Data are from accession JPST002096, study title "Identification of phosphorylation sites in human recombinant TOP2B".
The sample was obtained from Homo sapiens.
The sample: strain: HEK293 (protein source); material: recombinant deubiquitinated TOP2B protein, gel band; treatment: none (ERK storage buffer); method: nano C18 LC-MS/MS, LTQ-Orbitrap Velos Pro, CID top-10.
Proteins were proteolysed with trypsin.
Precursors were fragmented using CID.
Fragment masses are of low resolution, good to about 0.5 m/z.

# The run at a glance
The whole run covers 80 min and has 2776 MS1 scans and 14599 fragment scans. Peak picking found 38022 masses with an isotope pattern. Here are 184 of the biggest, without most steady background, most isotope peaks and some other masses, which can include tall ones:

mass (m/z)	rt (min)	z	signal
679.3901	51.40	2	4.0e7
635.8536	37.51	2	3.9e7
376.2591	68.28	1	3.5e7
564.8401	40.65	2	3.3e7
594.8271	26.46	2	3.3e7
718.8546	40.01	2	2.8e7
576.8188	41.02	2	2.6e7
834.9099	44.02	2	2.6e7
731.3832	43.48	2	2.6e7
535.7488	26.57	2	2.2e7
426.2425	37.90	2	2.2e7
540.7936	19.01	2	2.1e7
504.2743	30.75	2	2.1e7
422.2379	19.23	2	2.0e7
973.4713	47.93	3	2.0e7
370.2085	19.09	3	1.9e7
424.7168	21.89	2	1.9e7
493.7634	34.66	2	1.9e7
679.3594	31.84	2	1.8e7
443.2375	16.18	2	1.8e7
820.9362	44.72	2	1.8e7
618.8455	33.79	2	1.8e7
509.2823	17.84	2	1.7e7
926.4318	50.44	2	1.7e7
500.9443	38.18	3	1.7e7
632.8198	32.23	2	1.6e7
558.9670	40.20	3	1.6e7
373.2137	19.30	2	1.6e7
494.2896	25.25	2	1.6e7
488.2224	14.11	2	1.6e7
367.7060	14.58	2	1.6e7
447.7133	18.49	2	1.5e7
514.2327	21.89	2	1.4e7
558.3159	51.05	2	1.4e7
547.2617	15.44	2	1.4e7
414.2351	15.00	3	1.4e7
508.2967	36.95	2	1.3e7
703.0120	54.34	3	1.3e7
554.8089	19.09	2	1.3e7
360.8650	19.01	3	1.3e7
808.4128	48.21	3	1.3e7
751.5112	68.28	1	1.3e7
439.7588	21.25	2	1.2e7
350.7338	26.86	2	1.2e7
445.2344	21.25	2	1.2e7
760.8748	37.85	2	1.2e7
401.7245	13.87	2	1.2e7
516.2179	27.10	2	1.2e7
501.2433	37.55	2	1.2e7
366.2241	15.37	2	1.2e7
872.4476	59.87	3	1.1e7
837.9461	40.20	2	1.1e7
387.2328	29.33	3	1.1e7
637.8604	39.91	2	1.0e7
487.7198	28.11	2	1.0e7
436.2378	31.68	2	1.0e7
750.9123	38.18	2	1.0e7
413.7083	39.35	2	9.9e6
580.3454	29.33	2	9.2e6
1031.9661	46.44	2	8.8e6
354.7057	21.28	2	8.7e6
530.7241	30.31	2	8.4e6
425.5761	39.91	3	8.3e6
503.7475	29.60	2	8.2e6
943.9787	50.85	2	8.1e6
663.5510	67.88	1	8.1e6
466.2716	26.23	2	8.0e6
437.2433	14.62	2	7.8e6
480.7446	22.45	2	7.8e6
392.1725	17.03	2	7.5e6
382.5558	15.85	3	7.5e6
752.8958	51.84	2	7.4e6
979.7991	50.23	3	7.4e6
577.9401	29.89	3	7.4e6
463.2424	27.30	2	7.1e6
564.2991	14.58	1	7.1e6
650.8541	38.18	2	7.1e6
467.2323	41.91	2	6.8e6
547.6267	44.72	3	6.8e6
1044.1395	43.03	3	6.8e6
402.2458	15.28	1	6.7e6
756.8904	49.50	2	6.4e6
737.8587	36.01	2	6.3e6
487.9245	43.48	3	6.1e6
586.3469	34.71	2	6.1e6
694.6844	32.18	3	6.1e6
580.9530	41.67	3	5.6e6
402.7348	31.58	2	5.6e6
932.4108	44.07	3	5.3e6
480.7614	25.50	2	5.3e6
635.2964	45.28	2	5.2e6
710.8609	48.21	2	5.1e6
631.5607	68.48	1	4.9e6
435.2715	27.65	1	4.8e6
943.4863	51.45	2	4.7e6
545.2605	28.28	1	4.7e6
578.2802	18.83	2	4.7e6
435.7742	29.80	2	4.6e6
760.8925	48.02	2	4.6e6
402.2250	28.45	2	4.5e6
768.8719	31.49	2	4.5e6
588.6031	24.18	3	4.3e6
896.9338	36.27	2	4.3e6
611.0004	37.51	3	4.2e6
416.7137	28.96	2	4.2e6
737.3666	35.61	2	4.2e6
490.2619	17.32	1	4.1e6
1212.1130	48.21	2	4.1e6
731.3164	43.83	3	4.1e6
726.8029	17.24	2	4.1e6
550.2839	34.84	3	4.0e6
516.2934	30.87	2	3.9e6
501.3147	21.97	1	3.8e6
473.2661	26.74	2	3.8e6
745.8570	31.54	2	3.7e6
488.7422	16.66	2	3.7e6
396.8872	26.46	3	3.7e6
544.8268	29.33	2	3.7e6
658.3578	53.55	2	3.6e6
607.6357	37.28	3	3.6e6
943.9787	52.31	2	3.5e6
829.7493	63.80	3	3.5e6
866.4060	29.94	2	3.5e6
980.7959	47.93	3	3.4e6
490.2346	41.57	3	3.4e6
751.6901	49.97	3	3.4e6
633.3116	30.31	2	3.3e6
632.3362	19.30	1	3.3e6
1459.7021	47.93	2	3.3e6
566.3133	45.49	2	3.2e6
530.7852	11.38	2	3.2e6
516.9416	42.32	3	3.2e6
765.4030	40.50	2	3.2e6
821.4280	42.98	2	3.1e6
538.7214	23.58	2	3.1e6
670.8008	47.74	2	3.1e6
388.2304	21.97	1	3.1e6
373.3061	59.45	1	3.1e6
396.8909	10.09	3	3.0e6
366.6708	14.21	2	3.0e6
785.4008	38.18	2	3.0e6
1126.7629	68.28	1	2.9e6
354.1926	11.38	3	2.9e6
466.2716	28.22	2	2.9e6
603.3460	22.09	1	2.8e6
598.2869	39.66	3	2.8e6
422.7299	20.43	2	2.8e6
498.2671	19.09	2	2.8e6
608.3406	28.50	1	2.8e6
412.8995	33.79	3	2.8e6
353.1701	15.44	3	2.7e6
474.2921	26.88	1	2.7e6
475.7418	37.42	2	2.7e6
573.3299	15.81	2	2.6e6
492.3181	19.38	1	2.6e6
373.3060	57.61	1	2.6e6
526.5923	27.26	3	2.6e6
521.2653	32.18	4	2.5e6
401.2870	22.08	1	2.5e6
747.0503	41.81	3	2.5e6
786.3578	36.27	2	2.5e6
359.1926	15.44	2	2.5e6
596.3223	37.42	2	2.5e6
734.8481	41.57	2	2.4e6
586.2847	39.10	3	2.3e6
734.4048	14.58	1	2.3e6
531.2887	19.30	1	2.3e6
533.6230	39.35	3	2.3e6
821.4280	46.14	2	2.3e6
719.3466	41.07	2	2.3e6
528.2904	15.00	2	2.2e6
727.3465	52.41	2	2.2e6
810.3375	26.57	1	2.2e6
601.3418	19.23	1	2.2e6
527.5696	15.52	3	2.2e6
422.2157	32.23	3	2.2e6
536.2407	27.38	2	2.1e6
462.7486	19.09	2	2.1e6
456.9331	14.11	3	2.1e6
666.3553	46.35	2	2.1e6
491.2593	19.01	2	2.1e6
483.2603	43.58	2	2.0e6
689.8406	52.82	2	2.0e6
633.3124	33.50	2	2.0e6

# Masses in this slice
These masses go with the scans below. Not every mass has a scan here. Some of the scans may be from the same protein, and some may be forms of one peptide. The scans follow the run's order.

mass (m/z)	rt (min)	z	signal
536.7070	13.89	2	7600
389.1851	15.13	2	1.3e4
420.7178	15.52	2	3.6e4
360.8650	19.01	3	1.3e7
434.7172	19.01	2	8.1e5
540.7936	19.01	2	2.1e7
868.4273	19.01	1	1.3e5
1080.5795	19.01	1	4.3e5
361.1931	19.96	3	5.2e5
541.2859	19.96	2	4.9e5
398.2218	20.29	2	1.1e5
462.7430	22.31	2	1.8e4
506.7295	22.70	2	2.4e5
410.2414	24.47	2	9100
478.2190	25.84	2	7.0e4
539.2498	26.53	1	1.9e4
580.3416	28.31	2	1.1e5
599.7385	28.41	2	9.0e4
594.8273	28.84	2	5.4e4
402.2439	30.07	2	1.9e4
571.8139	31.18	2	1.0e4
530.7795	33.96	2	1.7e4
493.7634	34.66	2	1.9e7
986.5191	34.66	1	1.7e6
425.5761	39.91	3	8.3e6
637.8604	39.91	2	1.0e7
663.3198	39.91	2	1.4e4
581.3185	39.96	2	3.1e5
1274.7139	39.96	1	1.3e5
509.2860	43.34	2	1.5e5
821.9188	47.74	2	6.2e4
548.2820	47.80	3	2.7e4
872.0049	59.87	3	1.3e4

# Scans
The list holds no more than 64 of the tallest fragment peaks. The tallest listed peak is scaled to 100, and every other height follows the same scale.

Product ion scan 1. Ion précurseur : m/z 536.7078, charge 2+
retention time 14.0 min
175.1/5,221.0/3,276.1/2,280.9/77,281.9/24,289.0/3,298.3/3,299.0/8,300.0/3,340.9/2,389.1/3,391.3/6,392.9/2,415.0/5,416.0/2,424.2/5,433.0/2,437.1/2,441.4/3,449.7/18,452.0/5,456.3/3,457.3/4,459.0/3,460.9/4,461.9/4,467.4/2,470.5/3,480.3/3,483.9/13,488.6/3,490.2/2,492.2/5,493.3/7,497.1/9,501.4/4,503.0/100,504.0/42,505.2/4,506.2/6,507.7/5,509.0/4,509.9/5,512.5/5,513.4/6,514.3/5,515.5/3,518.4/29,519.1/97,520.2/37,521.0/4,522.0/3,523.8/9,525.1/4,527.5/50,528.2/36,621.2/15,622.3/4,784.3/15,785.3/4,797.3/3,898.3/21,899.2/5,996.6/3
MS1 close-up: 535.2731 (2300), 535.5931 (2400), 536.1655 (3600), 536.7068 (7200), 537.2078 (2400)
Matched peaks: y2 (276.1), y3 (391.3), y4 (506.2), y5 (621.2), y6 (784.3), y7 (898.3), y7^2 (449.7), b2 (175.1), b7 (797.3), a4 (424.2), precursor-18^2 (527.5), y5 13C (622.3), y6 13C (785.3), y7 13C (899.2)
Proposed peptide: SSNYDDDEK (0.99)
From: DNA topoisomerase 2-beta (TOP2B, Q02880) (or a close relative)

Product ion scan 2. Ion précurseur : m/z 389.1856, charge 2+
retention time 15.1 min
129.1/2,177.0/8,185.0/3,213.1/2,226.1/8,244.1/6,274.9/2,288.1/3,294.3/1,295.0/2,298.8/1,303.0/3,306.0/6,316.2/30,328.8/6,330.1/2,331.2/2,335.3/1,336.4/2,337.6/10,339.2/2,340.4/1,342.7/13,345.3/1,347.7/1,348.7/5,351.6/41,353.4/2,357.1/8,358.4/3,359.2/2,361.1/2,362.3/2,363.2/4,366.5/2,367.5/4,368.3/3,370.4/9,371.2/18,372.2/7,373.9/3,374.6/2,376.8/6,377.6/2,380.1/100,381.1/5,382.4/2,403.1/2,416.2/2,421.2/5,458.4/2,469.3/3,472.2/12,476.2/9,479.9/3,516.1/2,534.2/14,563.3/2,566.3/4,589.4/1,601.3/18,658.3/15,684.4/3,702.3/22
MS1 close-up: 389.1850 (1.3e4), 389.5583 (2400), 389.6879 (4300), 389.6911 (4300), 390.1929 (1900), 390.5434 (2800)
Matched peaks: y2 (177.0), y3 (306.0), y4 (421.2), y5 (534.2), b2 (244.1), b3 (357.1), b4 (472.2), b5 (601.3), b6 (702.3), b6^2 (351.6), y3-18 (288.1), y5-18 (516.1), b2-18 (226.1), b3-18 (339.2), b6-18 (684.4), precursor-18^2 (380.1)
Proposed peptide: DKLDETG (0.99)
From: DNA topoisomerase 2-beta (TOP2B, Q02880) (or a close relative)

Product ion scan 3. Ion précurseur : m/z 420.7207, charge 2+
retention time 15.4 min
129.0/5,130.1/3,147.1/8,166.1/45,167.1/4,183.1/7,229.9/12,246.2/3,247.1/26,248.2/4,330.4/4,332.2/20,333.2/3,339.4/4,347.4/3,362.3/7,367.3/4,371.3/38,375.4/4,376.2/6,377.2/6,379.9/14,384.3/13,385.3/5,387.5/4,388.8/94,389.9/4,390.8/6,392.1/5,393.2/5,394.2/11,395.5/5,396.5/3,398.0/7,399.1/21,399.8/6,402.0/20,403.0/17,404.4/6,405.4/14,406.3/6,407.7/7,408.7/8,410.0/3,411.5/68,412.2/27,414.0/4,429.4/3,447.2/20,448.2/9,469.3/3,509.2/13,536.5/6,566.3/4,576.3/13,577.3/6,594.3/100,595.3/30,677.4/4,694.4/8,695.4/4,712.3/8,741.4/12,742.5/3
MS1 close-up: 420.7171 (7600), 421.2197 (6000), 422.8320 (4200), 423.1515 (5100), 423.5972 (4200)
Matched peaks: y1 (147.1), y3 (332.2), y4 (447.2), y5 (594.3), y6 (741.4), y6^2 (371.3), b2 (247.1), b3 (394.2), b4 (509.2), b5 (566.3), b6 (694.4), y5-18 (576.3), b3-18 (376.2), precursor-18^2 (411.5), y5 13C (595.3), b6 13C (695.4), y6 13C (742.5)
Proposed peptide: VM[Oxidation]FN[Deamidated]GKK (0.99)
From: DNA topoisomerase 2-beta (TOP2B, Q02880)

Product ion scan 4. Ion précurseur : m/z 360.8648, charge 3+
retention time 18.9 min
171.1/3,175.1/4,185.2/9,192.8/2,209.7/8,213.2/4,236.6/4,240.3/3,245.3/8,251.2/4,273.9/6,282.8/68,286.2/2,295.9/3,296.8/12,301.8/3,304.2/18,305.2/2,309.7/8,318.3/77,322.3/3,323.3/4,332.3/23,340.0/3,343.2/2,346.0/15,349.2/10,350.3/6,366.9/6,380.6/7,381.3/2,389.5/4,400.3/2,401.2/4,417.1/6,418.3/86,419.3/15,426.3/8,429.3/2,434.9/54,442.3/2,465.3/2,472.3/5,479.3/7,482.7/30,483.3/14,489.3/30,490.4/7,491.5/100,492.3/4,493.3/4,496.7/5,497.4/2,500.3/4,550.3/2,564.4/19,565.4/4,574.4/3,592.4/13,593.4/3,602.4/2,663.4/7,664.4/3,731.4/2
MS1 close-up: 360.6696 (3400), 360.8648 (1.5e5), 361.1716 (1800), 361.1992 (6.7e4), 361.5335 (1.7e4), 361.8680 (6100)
Matched peaks: y1 (175.1), y2 (304.2), y3 (418.3), y4 (489.3), y5 (602.4), y6 (731.4), y7^2 (434.9), y8^2 (491.5), b2 (213.2), b4 (479.3), b5 (592.4), b5^2 (296.8), b6 (663.4), y2-18 (286.2), y3-18 (400.3), y3-17 (401.2), a2 (185.2), a3 (322.3), a5 (564.4), b6^2 or b3-18 (332.3), y3 13C (419.3), y4 13C (490.4), b5 13C (593.4), b6 13C (664.4)
Proposed peptide: VIHELANER (0.99)
From: DNA topoisomerase 2-beta (TOP2B, Q02880)

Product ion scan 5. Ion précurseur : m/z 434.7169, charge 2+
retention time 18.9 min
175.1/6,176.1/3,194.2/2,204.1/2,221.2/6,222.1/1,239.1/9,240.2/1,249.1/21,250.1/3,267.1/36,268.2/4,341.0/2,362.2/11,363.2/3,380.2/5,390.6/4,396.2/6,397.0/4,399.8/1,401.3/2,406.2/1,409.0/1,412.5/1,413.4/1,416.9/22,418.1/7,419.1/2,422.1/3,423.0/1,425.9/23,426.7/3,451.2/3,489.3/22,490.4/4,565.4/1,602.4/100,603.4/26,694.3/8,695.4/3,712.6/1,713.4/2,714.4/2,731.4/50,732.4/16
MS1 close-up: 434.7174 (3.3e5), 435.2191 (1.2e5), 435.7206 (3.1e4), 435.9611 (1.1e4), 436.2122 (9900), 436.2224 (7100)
Relative to scan 4, this peptide measures about 212.15 Da lighter. The two peak together, so the shorter may have broken off the longer in the ion source. Shared peaks include that scan's y1, y4, y5 and y6. Moved by the same mass: that scan's b4 to 267.1 (b2 here), b5 to 380.2 (b3 here), b6 to 451.2 (b4 here).
Matched peaks: y1 (175.1), y4 (489.3), y5 (602.4), y6 (731.4), b2 (267.1), b3 (380.2), b4 (451.2), b6 (694.3), y6-18 (713.4), b2-18 (249.1), b3-18 (362.2), a2 (239.1), precursor-18^2 (425.9), b3-18 13C (363.2), y4 13C (490.4), y5 13C (603.4), b6 13C (695.4), y6 13C (732.4)
Proposed peptide: HELANER (0.99)
From: DNA topoisomerase 2-beta (TOP2B, Q02880)

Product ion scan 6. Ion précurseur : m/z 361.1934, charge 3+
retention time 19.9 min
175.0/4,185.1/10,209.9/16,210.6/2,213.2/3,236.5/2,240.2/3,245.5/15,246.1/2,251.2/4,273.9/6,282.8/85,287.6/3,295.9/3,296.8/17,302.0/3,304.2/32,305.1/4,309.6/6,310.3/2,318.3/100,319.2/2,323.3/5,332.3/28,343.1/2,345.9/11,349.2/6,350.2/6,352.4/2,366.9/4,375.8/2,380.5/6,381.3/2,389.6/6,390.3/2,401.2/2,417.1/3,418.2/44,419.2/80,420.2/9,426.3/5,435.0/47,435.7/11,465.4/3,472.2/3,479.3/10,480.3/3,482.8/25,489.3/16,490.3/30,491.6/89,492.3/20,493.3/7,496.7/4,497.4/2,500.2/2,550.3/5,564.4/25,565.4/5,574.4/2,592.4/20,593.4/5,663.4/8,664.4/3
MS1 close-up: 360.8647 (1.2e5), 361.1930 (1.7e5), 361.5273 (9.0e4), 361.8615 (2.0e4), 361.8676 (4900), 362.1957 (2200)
Relative to scan 4, this peptide measures about 0.99 Da heavier. Recurring here: scan 4's b2, b4, b5, b5^2, b6, y2, y7^2 and y8^2.
Matched peaks: y2 (304.2), y3 (419.2), y4 (490.3), y4^2 (245.5), y7^2 (435.0), y8^2 (491.6), b2 (213.2), b4 (479.3), b4^2 (240.2), b5 (592.4), b5^2 (296.8), b6 (663.4), y3-18 (401.2), y8-18^2 (482.8), b5-18 (574.4), a2 (185.1), b6^2 or b3-18 (332.3), y3 13C (420.2), b4 13C (480.3), b5 13C (593.4), b6 13C (664.4)
Proposed peptide: VIHELAN[Deamidated]ER (0.98)
From: DNA topoisomerase 2-beta (TOP2B, Q02880)

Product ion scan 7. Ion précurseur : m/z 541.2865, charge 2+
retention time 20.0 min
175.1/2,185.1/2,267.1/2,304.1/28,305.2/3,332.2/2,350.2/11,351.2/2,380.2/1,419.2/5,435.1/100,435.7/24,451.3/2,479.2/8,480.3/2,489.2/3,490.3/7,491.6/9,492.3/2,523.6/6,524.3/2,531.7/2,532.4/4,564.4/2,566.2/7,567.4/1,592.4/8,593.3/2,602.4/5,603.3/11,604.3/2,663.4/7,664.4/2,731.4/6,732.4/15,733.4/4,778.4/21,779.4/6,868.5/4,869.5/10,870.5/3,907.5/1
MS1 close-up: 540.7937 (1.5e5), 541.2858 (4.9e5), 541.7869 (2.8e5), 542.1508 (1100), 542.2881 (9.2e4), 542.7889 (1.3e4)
Same neutral mass as scan 6, in a different charge state and at about the same time. Recurring here: scan 6's b4, b5, b6, y2, y3, y4, y7^2 and y8^2.
Matched peaks: y1 (175.1), y2 (304.1), y3 (419.2), y4 (490.3), y5 (603.3), y6 (732.4), y7 (869.5), y7^2 (435.1), y8^2 (491.6), b3 (350.2), b4 (479.2), b5 (592.4), b6 (663.4), b7 (778.4), b8 (907.5), b3-18 (332.2), a2 (185.1), precursor-18^2 (532.4), b3 13C (351.2), b4 13C (480.3), b5 13C (593.3), y5 13C (604.3), b6 13C (664.4), y6 13C (733.4), b7 13C (779.4), y7 13C (870.5)
Proposed peptide: VIHELAN[Deamidated]ER (0.99)
From: DNA topoisomerase 2-beta (TOP2B, Q02880)

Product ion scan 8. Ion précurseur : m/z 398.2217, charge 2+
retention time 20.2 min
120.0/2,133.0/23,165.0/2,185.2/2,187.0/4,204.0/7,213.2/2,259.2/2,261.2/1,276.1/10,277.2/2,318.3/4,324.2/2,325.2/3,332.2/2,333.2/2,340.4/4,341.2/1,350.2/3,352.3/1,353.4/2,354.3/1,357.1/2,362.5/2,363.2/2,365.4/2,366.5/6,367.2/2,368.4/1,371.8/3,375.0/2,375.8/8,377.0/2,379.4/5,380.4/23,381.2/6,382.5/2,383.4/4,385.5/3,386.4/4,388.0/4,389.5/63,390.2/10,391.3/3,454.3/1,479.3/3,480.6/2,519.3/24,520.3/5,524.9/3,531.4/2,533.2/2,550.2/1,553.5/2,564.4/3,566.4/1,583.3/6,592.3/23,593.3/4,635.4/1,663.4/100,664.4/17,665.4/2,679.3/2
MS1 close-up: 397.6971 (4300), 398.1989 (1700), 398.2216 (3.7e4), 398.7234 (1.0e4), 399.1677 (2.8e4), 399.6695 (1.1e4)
Relative to scan 4, this peptide measures about 285.14 Da lighter. The peaks in common include that scan's b4, b5 and b6. Shifted by that mass: scan 4's y3 to 133.0 (y1 here), y4 to 204.0 (y2 here).
Matched peaks: y1 (133.0), y2 (204.0), y5 (583.3), b3 (350.2), b4 (479.3), b5 (592.3), b6 (663.4), y2-17 (187.0), y6-17 (679.3), b3-18 (332.2), a2 (185.2), a5 (564.4), precursor-18^2 (389.5), precursor-17^2 (390.2), b5 13C (593.3), b6 13C (664.4)
Proposed peptide: VIHELAN (0.95)
From: DNA topoisomerase 2-beta (TOP2B, Q02880)

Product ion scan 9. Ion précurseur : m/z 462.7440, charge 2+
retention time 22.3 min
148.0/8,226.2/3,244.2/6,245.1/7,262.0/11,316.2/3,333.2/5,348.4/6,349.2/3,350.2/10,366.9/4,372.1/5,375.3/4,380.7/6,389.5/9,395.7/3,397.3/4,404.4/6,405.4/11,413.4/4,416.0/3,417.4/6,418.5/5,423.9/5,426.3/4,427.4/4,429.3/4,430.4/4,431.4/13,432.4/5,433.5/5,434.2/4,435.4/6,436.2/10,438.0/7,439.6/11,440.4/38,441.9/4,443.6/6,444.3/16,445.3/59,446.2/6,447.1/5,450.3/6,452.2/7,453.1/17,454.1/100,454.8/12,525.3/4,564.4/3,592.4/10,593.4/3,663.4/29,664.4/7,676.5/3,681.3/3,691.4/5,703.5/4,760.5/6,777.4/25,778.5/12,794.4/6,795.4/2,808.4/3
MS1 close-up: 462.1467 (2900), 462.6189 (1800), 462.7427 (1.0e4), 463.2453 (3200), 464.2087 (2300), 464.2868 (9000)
Against scan 8, the neutral mass is about 129.04 Da heavier. Shared peaks include that scan's b3, b5 and b6. Moved by the same mass: scan 8's y1 to 262.0 (y2 here), y2 to 333.2 (y3 here).
Matched peaks: y1 (148.0), y2 (262.0), y3 (333.2), b3 (350.2), b5 (592.4), b6 (663.4), b7 (777.4), b7^2 (389.5), y2-18 (244.2), y2-17 (245.1), y7-17 (808.4), a5 (564.4), precursor-18^2 (454.1), b5 13C (593.4), b6 13C (664.4), b7 13C (778.5)
Proposed peptide: VIHELANE (0.99)
From: DNA topoisomerase 2-beta (TOP2B, Q02880)

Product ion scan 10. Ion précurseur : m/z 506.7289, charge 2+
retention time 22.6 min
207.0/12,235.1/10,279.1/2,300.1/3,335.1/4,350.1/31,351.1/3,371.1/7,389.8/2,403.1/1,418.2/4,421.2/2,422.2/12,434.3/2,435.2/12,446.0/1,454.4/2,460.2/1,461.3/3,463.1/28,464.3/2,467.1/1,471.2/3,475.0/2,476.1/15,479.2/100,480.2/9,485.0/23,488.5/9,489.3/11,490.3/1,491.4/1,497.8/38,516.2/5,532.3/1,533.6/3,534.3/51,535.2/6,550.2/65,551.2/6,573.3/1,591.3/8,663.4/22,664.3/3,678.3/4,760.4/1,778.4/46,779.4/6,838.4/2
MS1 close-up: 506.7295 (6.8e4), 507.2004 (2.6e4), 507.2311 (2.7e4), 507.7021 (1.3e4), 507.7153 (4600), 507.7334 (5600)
Matched peaks: y3 (335.1), y4 (422.2), y5 (479.2), y6 (550.2), y7 (663.4), y8 (778.4), y8^2 (389.8), y9^2 (471.2), b2 (235.1), b3 (350.1), b4 (463.1), b5 (534.3), b6 (591.3), b7 (678.3), y5-18 (461.3), b5-18 (516.2), b6-18 (573.3), a2 (207.0), a4 (435.2), precursor-18^2 (497.8), b3 13C (351.1), b4 13C (464.3), y5 13C (480.2), b5 13C (535.2), y6 13C (551.2), y7 13C (664.3), y8 13C (779.4)
Proposed peptide: AYDLAGSCRG (0.99)
From: DNA topoisomerase 2-beta (TOP2B, Q02880)

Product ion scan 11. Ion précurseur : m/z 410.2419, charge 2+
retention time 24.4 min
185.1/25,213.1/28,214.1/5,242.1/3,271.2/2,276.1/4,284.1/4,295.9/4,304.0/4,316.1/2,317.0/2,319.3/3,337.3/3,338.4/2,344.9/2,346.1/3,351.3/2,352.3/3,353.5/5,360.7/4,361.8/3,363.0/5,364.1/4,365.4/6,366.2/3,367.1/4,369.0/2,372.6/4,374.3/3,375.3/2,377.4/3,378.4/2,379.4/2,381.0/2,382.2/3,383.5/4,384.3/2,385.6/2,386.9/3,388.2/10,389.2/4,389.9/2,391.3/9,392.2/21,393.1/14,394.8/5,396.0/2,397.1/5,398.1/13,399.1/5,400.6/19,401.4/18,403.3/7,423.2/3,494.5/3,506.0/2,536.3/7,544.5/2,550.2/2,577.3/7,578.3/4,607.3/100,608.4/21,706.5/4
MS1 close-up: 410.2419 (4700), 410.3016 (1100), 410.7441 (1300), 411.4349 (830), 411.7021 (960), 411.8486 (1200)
Matched peaks: y2 (276.1), y3 (423.2), y4 (536.3), y5 (607.3), b2 (213.1), b3 (284.1), a2 (185.1), y5 13C (608.4)
Proposed peptide: IVALM[Oxidation]TR (0.98)
From: DNA topoisomerase 2-beta (TOP2B, Q02880)

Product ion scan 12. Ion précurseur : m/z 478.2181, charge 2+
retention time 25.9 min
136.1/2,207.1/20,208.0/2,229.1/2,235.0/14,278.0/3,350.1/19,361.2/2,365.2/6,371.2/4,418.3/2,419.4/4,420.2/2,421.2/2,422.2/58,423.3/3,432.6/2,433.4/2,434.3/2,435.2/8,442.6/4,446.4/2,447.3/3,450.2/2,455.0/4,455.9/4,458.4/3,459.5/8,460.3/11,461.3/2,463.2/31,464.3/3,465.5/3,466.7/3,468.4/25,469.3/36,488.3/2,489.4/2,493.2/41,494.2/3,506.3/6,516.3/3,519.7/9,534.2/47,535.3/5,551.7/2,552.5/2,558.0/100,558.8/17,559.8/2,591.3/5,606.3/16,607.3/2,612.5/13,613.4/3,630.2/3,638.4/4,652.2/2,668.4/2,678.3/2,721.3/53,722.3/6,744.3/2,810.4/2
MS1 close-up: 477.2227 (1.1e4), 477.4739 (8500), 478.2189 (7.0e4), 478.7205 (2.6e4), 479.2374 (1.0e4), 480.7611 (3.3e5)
Against scan 10, the neutral mass is about 57.02 Da lighter. The peaks in common include that scan's b2, b3, b4, b5, b6 and b7. Moved by the same mass: scan 10's y3 to 278.0 (y2 here), y4 to 365.2 (y3 here), y5 to 422.2 (y4 here), y6 to 493.2 (y5 here), y7 to 606.3 (y6 here).
Matched peaks: y2 (278.0), y3 (365.2), y4 (422.2), y5 (493.2), y6 (606.3), y7 (721.3), b2 (235.0), b3 (350.1), b4 (463.2), b5 (534.2), b6 (591.3), b7 (678.3), b5-18 (516.3), a2 (207.1), a4 (435.2), a5 (506.3), precursor-18^2 (469.3), Y immonium (136.1), y4 13C (423.3), b4 13C (464.3), y5 13C (494.2), b5 13C (535.3), y6 13C (607.3), y7 13C (722.3)
Proposed peptide: AYDLAGSCR (0.99)
From: DNA topoisomerase 2-beta (TOP2B, Q02880)

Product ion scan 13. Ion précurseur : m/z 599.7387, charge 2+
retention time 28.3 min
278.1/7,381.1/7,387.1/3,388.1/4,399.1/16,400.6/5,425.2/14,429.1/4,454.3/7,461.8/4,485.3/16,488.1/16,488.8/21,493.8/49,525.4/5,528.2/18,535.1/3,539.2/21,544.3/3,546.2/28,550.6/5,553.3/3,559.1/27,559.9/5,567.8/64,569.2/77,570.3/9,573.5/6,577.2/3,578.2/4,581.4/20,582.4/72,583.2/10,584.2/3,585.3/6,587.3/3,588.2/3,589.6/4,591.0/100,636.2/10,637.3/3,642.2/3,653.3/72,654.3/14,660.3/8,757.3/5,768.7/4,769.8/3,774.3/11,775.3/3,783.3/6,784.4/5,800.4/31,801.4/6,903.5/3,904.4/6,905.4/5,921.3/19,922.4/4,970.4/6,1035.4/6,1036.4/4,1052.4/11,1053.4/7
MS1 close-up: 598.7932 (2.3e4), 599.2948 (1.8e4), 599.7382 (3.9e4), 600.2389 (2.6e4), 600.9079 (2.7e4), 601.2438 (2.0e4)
Matched peaks: y2 (278.1), y3 (425.2), y4 (539.2), y5 (653.3), y6 (800.4), y7^2 (493.8), y8^2 (544.3), b3 (399.1), b4 (546.2), b5 (660.3), b6 (774.3), b7 (921.3), b8 (1052.4), y5-17 (636.2), y6-17 (783.3), b3-18 (381.1), b4-18 (528.2), b5-18 (642.2), b6-17 (757.3), b7-17 (904.4), b8-17 (1035.4), precursor-18^2 (591.0), y5-17 13C (637.3), y5 13C (654.3), b6 13C (775.3), y6 13C (801.4), b7 13C (922.4), b8-17 13C (1036.4), b8 13C (1053.4)
Proposed peptide: [Gln->pyro-Glu]-QTWM[Oxidation]NNM[Oxidation]MK (0.98)
From: DNA topoisomerase 2-beta (TOP2B, Q02880)

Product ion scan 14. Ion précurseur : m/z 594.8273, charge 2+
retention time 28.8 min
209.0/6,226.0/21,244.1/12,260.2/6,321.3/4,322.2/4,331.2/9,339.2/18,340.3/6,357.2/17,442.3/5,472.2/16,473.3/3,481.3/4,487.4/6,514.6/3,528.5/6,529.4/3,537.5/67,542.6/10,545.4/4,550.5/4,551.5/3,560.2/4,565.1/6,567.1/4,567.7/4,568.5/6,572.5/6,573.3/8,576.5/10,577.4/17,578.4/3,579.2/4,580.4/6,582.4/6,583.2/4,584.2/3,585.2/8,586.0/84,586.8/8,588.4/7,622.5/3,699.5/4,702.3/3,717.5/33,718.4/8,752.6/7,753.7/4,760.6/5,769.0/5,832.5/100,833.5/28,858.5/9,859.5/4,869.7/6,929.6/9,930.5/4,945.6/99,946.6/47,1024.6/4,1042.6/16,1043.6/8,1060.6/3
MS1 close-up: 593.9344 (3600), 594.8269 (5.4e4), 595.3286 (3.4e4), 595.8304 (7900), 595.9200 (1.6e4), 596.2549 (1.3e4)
Against scan 2, this peptide measures about 411.28 Da heavier. Recurring here: scan 2's b3, b4 and b6. Moved by the same mass: scan 2's y2 to 588.4 (y6 here), y3 to 717.5 (y7 here), y4 to 832.5 (y8 here), y5 to 945.6 (y9 here).
Matched peaks: y2 (260.2), y3 (331.2), y5 (487.4), y6 (588.4), y7 (717.5), y8 (832.5), y9 (945.6), y10^2 (537.5), b3 (357.2), b4 (472.2), b6 (702.3), b8 (858.5), b9 (929.6), b10 (1042.6), y7-18 (699.5), b2-18 (226.0), b3-18 (339.2), b10-18 (1024.6), a5 (573.3), b2 or y5^2 (244.1), precursor-18^2 (586.0), y7 13C (718.4), y8 13C (833.5), b8 13C (859.5), b9 13C (930.5), y9 13C (946.6), b10 13C (1043.6)
Proposed peptide: DKLDETGVALK (0.99)
From: DNA topoisomerase 2-beta (TOP2B, Q02880)

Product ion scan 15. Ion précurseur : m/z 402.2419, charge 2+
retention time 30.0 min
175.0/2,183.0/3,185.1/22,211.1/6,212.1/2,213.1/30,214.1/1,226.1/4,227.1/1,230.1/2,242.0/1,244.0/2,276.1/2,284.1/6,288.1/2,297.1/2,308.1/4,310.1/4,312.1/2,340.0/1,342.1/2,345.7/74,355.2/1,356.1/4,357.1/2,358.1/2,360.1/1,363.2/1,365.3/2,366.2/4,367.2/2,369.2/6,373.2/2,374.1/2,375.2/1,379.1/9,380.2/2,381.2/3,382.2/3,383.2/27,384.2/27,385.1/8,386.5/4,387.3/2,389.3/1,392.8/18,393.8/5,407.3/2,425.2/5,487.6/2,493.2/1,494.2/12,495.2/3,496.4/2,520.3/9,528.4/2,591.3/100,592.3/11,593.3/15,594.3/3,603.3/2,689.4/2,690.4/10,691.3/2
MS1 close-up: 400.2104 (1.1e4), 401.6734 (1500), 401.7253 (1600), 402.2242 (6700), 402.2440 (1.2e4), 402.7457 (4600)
Compared with scan 11, the neutral mass is about 16.00 Da lighter. The peaks in common include that scan's b2, b3 and y2. Moved by the same mass: that scan's y4 to 520.3, y5 to 591.3.
Matched peaks: y2 (276.1), y4 (520.3), y5 (591.3), y6 (690.4), y6^2 (345.7), b2 (213.1), b3 (284.1), b5 (528.4), a2 (185.1), y5 13C (592.3), y6 13C (691.3)
Proposed peptide: IVALMTR (0.99)
From: DNA topoisomerase 2-beta (TOP2B, Q02880)

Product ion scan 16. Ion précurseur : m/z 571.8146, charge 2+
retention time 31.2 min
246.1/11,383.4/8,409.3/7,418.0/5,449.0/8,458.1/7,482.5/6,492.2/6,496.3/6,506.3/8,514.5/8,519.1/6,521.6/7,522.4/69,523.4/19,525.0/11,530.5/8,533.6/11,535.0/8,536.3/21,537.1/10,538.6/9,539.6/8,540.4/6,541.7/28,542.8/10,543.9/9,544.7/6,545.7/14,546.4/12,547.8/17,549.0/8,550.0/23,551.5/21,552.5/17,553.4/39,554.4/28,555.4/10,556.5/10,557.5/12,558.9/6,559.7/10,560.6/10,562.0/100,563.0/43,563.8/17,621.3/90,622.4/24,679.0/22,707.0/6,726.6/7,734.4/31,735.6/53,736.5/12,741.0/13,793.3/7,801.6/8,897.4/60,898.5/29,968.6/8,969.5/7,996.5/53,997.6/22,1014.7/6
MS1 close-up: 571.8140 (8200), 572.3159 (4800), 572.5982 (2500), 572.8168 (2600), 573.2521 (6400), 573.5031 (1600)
Matched peaks: y2 (246.1), y3 (409.3), y4 (522.4), b4 (506.3), b5 (621.3), b6 (734.4), b7 (897.4), b8 (996.5), y4 13C (523.4), b5 13C (622.4), b7 13C (898.5), b8 13C (997.6)
Proposed peptide: RSYVDLYVK (0.99)
From: DNA topoisomerase 2-beta (TOP2B, Q02880)

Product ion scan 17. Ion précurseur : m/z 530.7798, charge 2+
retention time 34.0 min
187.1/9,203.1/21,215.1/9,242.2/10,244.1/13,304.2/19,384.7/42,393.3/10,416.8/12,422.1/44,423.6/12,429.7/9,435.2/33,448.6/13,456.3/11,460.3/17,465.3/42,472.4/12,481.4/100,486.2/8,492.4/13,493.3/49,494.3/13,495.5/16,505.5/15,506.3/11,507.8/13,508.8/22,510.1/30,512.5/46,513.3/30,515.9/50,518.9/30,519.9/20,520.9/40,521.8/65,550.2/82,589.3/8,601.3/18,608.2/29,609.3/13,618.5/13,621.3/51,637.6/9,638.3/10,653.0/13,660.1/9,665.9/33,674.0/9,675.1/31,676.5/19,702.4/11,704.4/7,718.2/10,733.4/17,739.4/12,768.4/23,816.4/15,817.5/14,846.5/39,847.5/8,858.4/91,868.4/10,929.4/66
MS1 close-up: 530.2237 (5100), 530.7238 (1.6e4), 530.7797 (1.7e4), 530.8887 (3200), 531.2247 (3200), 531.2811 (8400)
Against scan 14, this peptide measures about 128.10 Da lighter. Shared peaks include that scan's b4, b6, b8 and b9. Moved by the same mass: that scan's y3 to 203.1 (y2 here), y6 to 460.3 (y5 here), y7 to 589.3 (y6 here), y8 to 704.4 (y7 here).
Matched peaks: y2 (203.1), y5 (460.3), y6 (589.3), y7 (704.4), b2 (244.1), b4 (472.4), b5 (601.3), b6 (702.4), b8 (858.4), b9 (929.4), b9^2 (465.3), precursor-18^2 (521.8)
Proposed peptide: DKLDETGVAL (0.99)
From: DNA topoisomerase 2-beta (TOP2B, Q02880)

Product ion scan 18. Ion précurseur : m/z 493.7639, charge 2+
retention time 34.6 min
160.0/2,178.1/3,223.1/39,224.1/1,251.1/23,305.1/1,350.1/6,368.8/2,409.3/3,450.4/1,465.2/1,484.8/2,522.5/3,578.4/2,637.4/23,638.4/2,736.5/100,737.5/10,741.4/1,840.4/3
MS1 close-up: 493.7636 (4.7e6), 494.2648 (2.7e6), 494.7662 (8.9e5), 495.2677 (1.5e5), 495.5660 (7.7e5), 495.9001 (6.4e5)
Against scan 16, this peptide measures about 156.10 Da lighter. Recurring here: scan 16's y3 and y4. Shifted by that mass: scan 16's b4 to 350.1 (b3 here), b5 to 465.2 (b4 here), b6 to 578.4 (b5 here), b7 to 741.4 (b6 here), b8 to 840.4 (b7 here).
Matched peaks: y3 (409.3), y4 (522.5), y5 (637.4), y6 (736.5), b2 (251.1), b3 (350.1), b4 (465.2), b5 (578.4), b6 (741.4), b7 (840.4), a2 (223.1), precursor-18^2 (484.8), y5 13C (638.4), y6 13C (737.5)
Proposed peptide: SYVDLYVK (0.99)
From: DNA topoisomerase 2-beta (TOP2B, Q02880)

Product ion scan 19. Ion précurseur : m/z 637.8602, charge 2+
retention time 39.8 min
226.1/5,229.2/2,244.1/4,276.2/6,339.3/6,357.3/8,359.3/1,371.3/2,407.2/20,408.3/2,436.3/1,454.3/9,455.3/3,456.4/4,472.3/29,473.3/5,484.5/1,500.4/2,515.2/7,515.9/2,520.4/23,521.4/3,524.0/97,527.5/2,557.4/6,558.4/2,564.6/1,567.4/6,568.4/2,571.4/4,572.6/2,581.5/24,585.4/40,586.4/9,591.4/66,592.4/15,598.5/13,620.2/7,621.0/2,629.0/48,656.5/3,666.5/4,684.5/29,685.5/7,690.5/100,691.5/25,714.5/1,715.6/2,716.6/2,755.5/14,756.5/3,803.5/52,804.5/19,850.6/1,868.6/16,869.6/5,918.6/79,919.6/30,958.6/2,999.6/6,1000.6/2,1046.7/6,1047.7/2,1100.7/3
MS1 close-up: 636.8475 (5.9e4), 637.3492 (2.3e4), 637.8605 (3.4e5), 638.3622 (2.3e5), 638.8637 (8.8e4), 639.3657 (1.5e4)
Compared with scan 15, this peptide measures about 471.24 Da heavier. The peaks in common include that scan's y2, y4, y5 and y6. Moved by the same mass, divided by the ion's charge: scan 15's b2 to 684.5 (b6 here), b3 to 755.5 (b7 here), b5 to 999.6 (b9 here), y6^2 to 581.5 (y10^2 here).
Matched peaks: y2 (276.2), y3 (407.2), y4 (520.4), y5 (591.4), y6 (690.5), y7 (803.5), y8 (918.6), y9 (1046.7), y9^2 (524.0), y10^2 (581.5), b2 (229.2), b3 (357.3), b4 (472.3), b5 (585.4), b6 (684.5), b7 (755.5), b8 (868.6), b9 (999.6), b10 (1100.7), b3-18 (339.3), b4-18 (454.3), b5-18 (567.4), b6-18 (666.5), b8-18 (850.6), a5 (557.4), a6 (656.5), precursor-18^2 (629.0), y3 13C (408.3), b4 13C (473.3), y4 13C (521.4), b5 13C (586.4), y5 13C (592.4), b6 13C (685.5), y6 13C (691.5), b7 13C (756.5), y7 13C (804.5), b8 13C (869.6), y8 13C (919.6), b9 13C (1000.6), y9 13C (1047.7)
Proposed peptide: LDKDIVALMTR (0.99)
From: DNA topoisomerase 2-beta (TOP2B, Q02880)

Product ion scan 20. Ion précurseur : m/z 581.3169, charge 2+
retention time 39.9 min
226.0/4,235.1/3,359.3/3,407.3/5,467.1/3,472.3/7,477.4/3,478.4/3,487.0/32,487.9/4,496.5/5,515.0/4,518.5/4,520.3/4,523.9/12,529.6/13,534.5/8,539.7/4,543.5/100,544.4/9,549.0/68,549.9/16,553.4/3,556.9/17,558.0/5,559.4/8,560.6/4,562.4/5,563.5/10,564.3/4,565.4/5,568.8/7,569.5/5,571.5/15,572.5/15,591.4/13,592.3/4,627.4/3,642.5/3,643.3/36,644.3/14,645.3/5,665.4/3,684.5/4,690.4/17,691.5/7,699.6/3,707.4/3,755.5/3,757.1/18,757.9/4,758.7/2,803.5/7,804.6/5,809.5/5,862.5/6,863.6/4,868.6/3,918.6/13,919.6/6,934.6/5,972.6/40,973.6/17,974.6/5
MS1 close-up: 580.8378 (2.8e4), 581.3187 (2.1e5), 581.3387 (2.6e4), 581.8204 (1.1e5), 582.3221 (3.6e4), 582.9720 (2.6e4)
Relative to scan 19, the neutral mass is about 113.09 Da lighter. Recurring here: scan 19's y3, y4, y5, y6, y7, y8 and y9^2. Moved by the same mass: scan 19's b4 to 359.3 (b3 here), b5 to 472.3 (b4 here), b7 to 642.5 (b6 here), b8 to 755.5 (b7 here).
Matched peaks: y3 (407.3), y4 (520.3), y5 (591.4), y6 (690.4), y7 (803.5), y8 (918.6), y9^2 (523.9), b3 (359.3), b4 (472.3), b6 (642.5), b7 (755.5), b5-18 (553.4), b8-18 (868.6), y5 13C (592.3), y6 13C (691.5), y8 13C (919.6)
Proposed peptide: DKDIVALMTR (0.90)
From: DNA topoisomerase 2-beta (TOP2B, Q02880)

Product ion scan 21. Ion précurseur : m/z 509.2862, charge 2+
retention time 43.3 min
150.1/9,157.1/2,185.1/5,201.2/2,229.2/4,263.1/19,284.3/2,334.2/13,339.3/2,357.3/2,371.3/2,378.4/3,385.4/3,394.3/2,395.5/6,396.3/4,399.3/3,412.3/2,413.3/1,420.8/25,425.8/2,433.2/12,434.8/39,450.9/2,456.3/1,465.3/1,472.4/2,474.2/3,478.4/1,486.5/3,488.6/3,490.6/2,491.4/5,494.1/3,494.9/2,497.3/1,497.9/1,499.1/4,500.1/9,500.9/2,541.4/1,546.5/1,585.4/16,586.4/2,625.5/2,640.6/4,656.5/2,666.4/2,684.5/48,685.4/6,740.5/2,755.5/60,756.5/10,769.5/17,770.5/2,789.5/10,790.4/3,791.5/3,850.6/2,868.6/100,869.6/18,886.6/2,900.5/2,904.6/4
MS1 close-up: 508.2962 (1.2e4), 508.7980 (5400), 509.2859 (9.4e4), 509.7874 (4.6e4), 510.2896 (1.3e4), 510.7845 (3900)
Compared with scan 19, the neutral mass is about 257.15 Da lighter. The peaks in common include scan 19's b2, b3, b5, b6, b7 and b8. Moved by the same mass: that scan's y3 to 150.1 (y1 here), y4 to 263.1 (y2 here), y5 to 334.2 (y3 here), y6 to 433.2 (y4 here), y9 to 789.5 (y7 here).
Matched peaks: y1 (150.1), y2 (263.1), y3 (334.2), y4 (433.2), y7 (789.5), y8 (904.6), b2 (229.2), b3 (357.3), b5 (585.4), b6 (684.5), b7 (755.5), b8 (868.6), b8^2 (434.8), y8-18 (886.6), b8-18 (850.6), precursor-18^2 (500.1), b5 13C (586.4), b6 13C (685.4), b7 13C (756.5), y7 13C (790.4), b8 13C (869.6)
Proposed peptide: LDKDIVALM (0.99)
From: DNA topoisomerase 2-beta (TOP2B, Q02880) (or a close relative)

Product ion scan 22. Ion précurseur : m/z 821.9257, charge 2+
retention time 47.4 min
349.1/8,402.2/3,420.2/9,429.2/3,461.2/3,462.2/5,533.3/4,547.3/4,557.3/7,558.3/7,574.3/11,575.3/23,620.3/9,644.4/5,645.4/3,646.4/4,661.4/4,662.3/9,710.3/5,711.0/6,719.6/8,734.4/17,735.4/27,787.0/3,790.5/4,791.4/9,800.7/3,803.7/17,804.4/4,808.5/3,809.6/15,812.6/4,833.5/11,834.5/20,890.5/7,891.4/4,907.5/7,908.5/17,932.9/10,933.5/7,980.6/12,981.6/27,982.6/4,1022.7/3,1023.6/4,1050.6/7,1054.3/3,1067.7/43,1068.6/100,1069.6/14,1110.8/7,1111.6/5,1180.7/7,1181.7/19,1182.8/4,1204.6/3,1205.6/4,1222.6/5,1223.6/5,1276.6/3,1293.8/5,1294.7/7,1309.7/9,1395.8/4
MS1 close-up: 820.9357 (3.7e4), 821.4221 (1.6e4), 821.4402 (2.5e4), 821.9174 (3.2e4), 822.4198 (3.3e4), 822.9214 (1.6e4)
Matched peaks: y3 (349.1), y4 (420.2), y5 (533.3), y6 (620.3), y7 (735.4), y8 (834.5), y9 (981.6), y10 (1068.6), y11 (1181.7), y12 (1309.7), b4 (462.2), b5 (575.3), b6 (662.3), b7 (809.6), b8 (908.5), b9 (1023.6), b11 (1223.6), b12 (1294.7), b13 (1395.8), y4-18 (402.2), y10-18 (1050.6), b5-18 (557.3), b5-17 (558.3), b6-18 (644.4), b7-18 (791.4), b8-18 (890.5), b11-18 (1205.6), b12-18 (1276.6), a5 (547.3), y9 13C (982.6), y10 13C (1069.6), y11 13C (1182.8)
Proposed peptide: GFQ[Deamidated]QISFVN[Deamidated]SIATTK (0.80); GFQQ[Deamidated]ISFVN[Deamidated]SIATTK (0.10)
The fragments leave the site open.
From: DNA topoisomerase 2-beta (TOP2B, Q02880)

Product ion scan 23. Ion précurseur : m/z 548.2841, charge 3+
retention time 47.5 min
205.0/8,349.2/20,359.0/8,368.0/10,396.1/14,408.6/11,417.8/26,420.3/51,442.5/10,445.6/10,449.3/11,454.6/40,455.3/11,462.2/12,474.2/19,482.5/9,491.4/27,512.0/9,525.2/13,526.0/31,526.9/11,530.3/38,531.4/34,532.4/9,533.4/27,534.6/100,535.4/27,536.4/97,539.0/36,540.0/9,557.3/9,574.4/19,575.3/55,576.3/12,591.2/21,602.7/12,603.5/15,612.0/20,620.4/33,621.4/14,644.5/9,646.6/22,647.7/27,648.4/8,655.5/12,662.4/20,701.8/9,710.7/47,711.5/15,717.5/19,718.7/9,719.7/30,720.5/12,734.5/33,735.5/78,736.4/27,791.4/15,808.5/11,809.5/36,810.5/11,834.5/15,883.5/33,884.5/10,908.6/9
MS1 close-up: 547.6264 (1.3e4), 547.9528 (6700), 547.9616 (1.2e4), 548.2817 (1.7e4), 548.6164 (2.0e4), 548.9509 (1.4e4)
Matched peaks: y3 (349.2), y4 (420.3), y5 (533.4), y6 (620.4), y7 (735.5), y8 (834.5), y8^2 (417.8), y9^2 (491.4), y10^2 (534.6), y12^2 (655.5), y13^2 (719.7), b4 (462.2), b5 (575.3), b6 (662.4), b7 (809.5), b8 (908.6), b8^2 (454.6), b5-18 (557.3), b7-18 (791.4), b5 13C (576.3), y6 13C (621.4), y7 13C (736.4), b7 13C (810.5)
Proposed peptide: GFQ[Deamidated]QISFVN[Deamidated]SIATTK (0.60); GFQQ[Deamidated]ISFVN[Deamidated]SIATTK (0.35)
The fragments leave the site open.
From: DNA topoisomerase 2-beta (TOP2B, Q02880)

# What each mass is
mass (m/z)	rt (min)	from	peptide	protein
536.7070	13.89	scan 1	SSNYDDDEK	TOP2B (or a close relative)
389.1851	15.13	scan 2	DKLDETG	TOP2B (or a close relative)
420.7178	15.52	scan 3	VM[Oxidation]FN[Deamidated]GKK	TOP2B
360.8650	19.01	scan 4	VIHELANER	TOP2B
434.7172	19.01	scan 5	HELANER	TOP2B
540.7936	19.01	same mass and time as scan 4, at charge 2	VIHELANER	TOP2B
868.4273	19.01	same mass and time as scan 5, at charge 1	HELANER	TOP2B
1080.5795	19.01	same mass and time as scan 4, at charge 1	VIHELANER	TOP2B
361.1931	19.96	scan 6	VIHELAN[Deamidated]ER	TOP2B
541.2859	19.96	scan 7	VIHELAN[Deamidated]ER	TOP2B
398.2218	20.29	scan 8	VIHELAN	TOP2B
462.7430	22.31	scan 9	VIHELANE	TOP2B
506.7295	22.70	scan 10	AYDLAGSCRG	TOP2B
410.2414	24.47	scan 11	IVALM[Oxidation]TR	TOP2B
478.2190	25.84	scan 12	AYDLAGSCR	TOP2B
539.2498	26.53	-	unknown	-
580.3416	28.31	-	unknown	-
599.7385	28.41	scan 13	[Gln->pyro-Glu]-QTWM[Oxidation]NNM[Oxidation]MK	TOP2B
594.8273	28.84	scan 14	DKLDETGVALK	TOP2B
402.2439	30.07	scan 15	IVALMTR	TOP2B
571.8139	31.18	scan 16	RSYVDLYVK	TOP2B
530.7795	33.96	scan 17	DKLDETGVAL	TOP2B
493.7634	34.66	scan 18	SYVDLYVK	TOP2B
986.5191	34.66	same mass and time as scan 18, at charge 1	SYVDLYVK	TOP2B
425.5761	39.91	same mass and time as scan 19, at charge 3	LDKDIVALMTR	TOP2B
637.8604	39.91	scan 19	LDKDIVALMTR	TOP2B
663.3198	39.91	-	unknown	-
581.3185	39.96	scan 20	DKDIVALMTR	TOP2B
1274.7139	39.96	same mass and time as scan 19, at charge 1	LDKDIVALMTR	TOP2B
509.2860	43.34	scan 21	LDKDIVALM	TOP2B (or a close relative)
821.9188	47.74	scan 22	GFQ[Deamidated]QISFVN[Deamidated]SIATTK (site uncertain)	TOP2B
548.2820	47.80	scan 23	GFQ[Deamidated]QISFVN[Deamidated]SIATTK (site uncertain)	TOP2B
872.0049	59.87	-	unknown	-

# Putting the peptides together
- Scans 1, 2, 3, 4, 5, 6, 7, 8, 9, 10, 11, 12, 13, 14, 15, 16, 17, 18, 19, 20, 21, 22 and 23: 19 peptides of DNA topoisomerase 2-beta (TOP2B, Q02880). These scans cover residues 169-177, 213-221, 252-262, 264-273, 276-282, 289-317 and 328-342 of its 1626 residues. 3 of the peptides could also come from a close relative.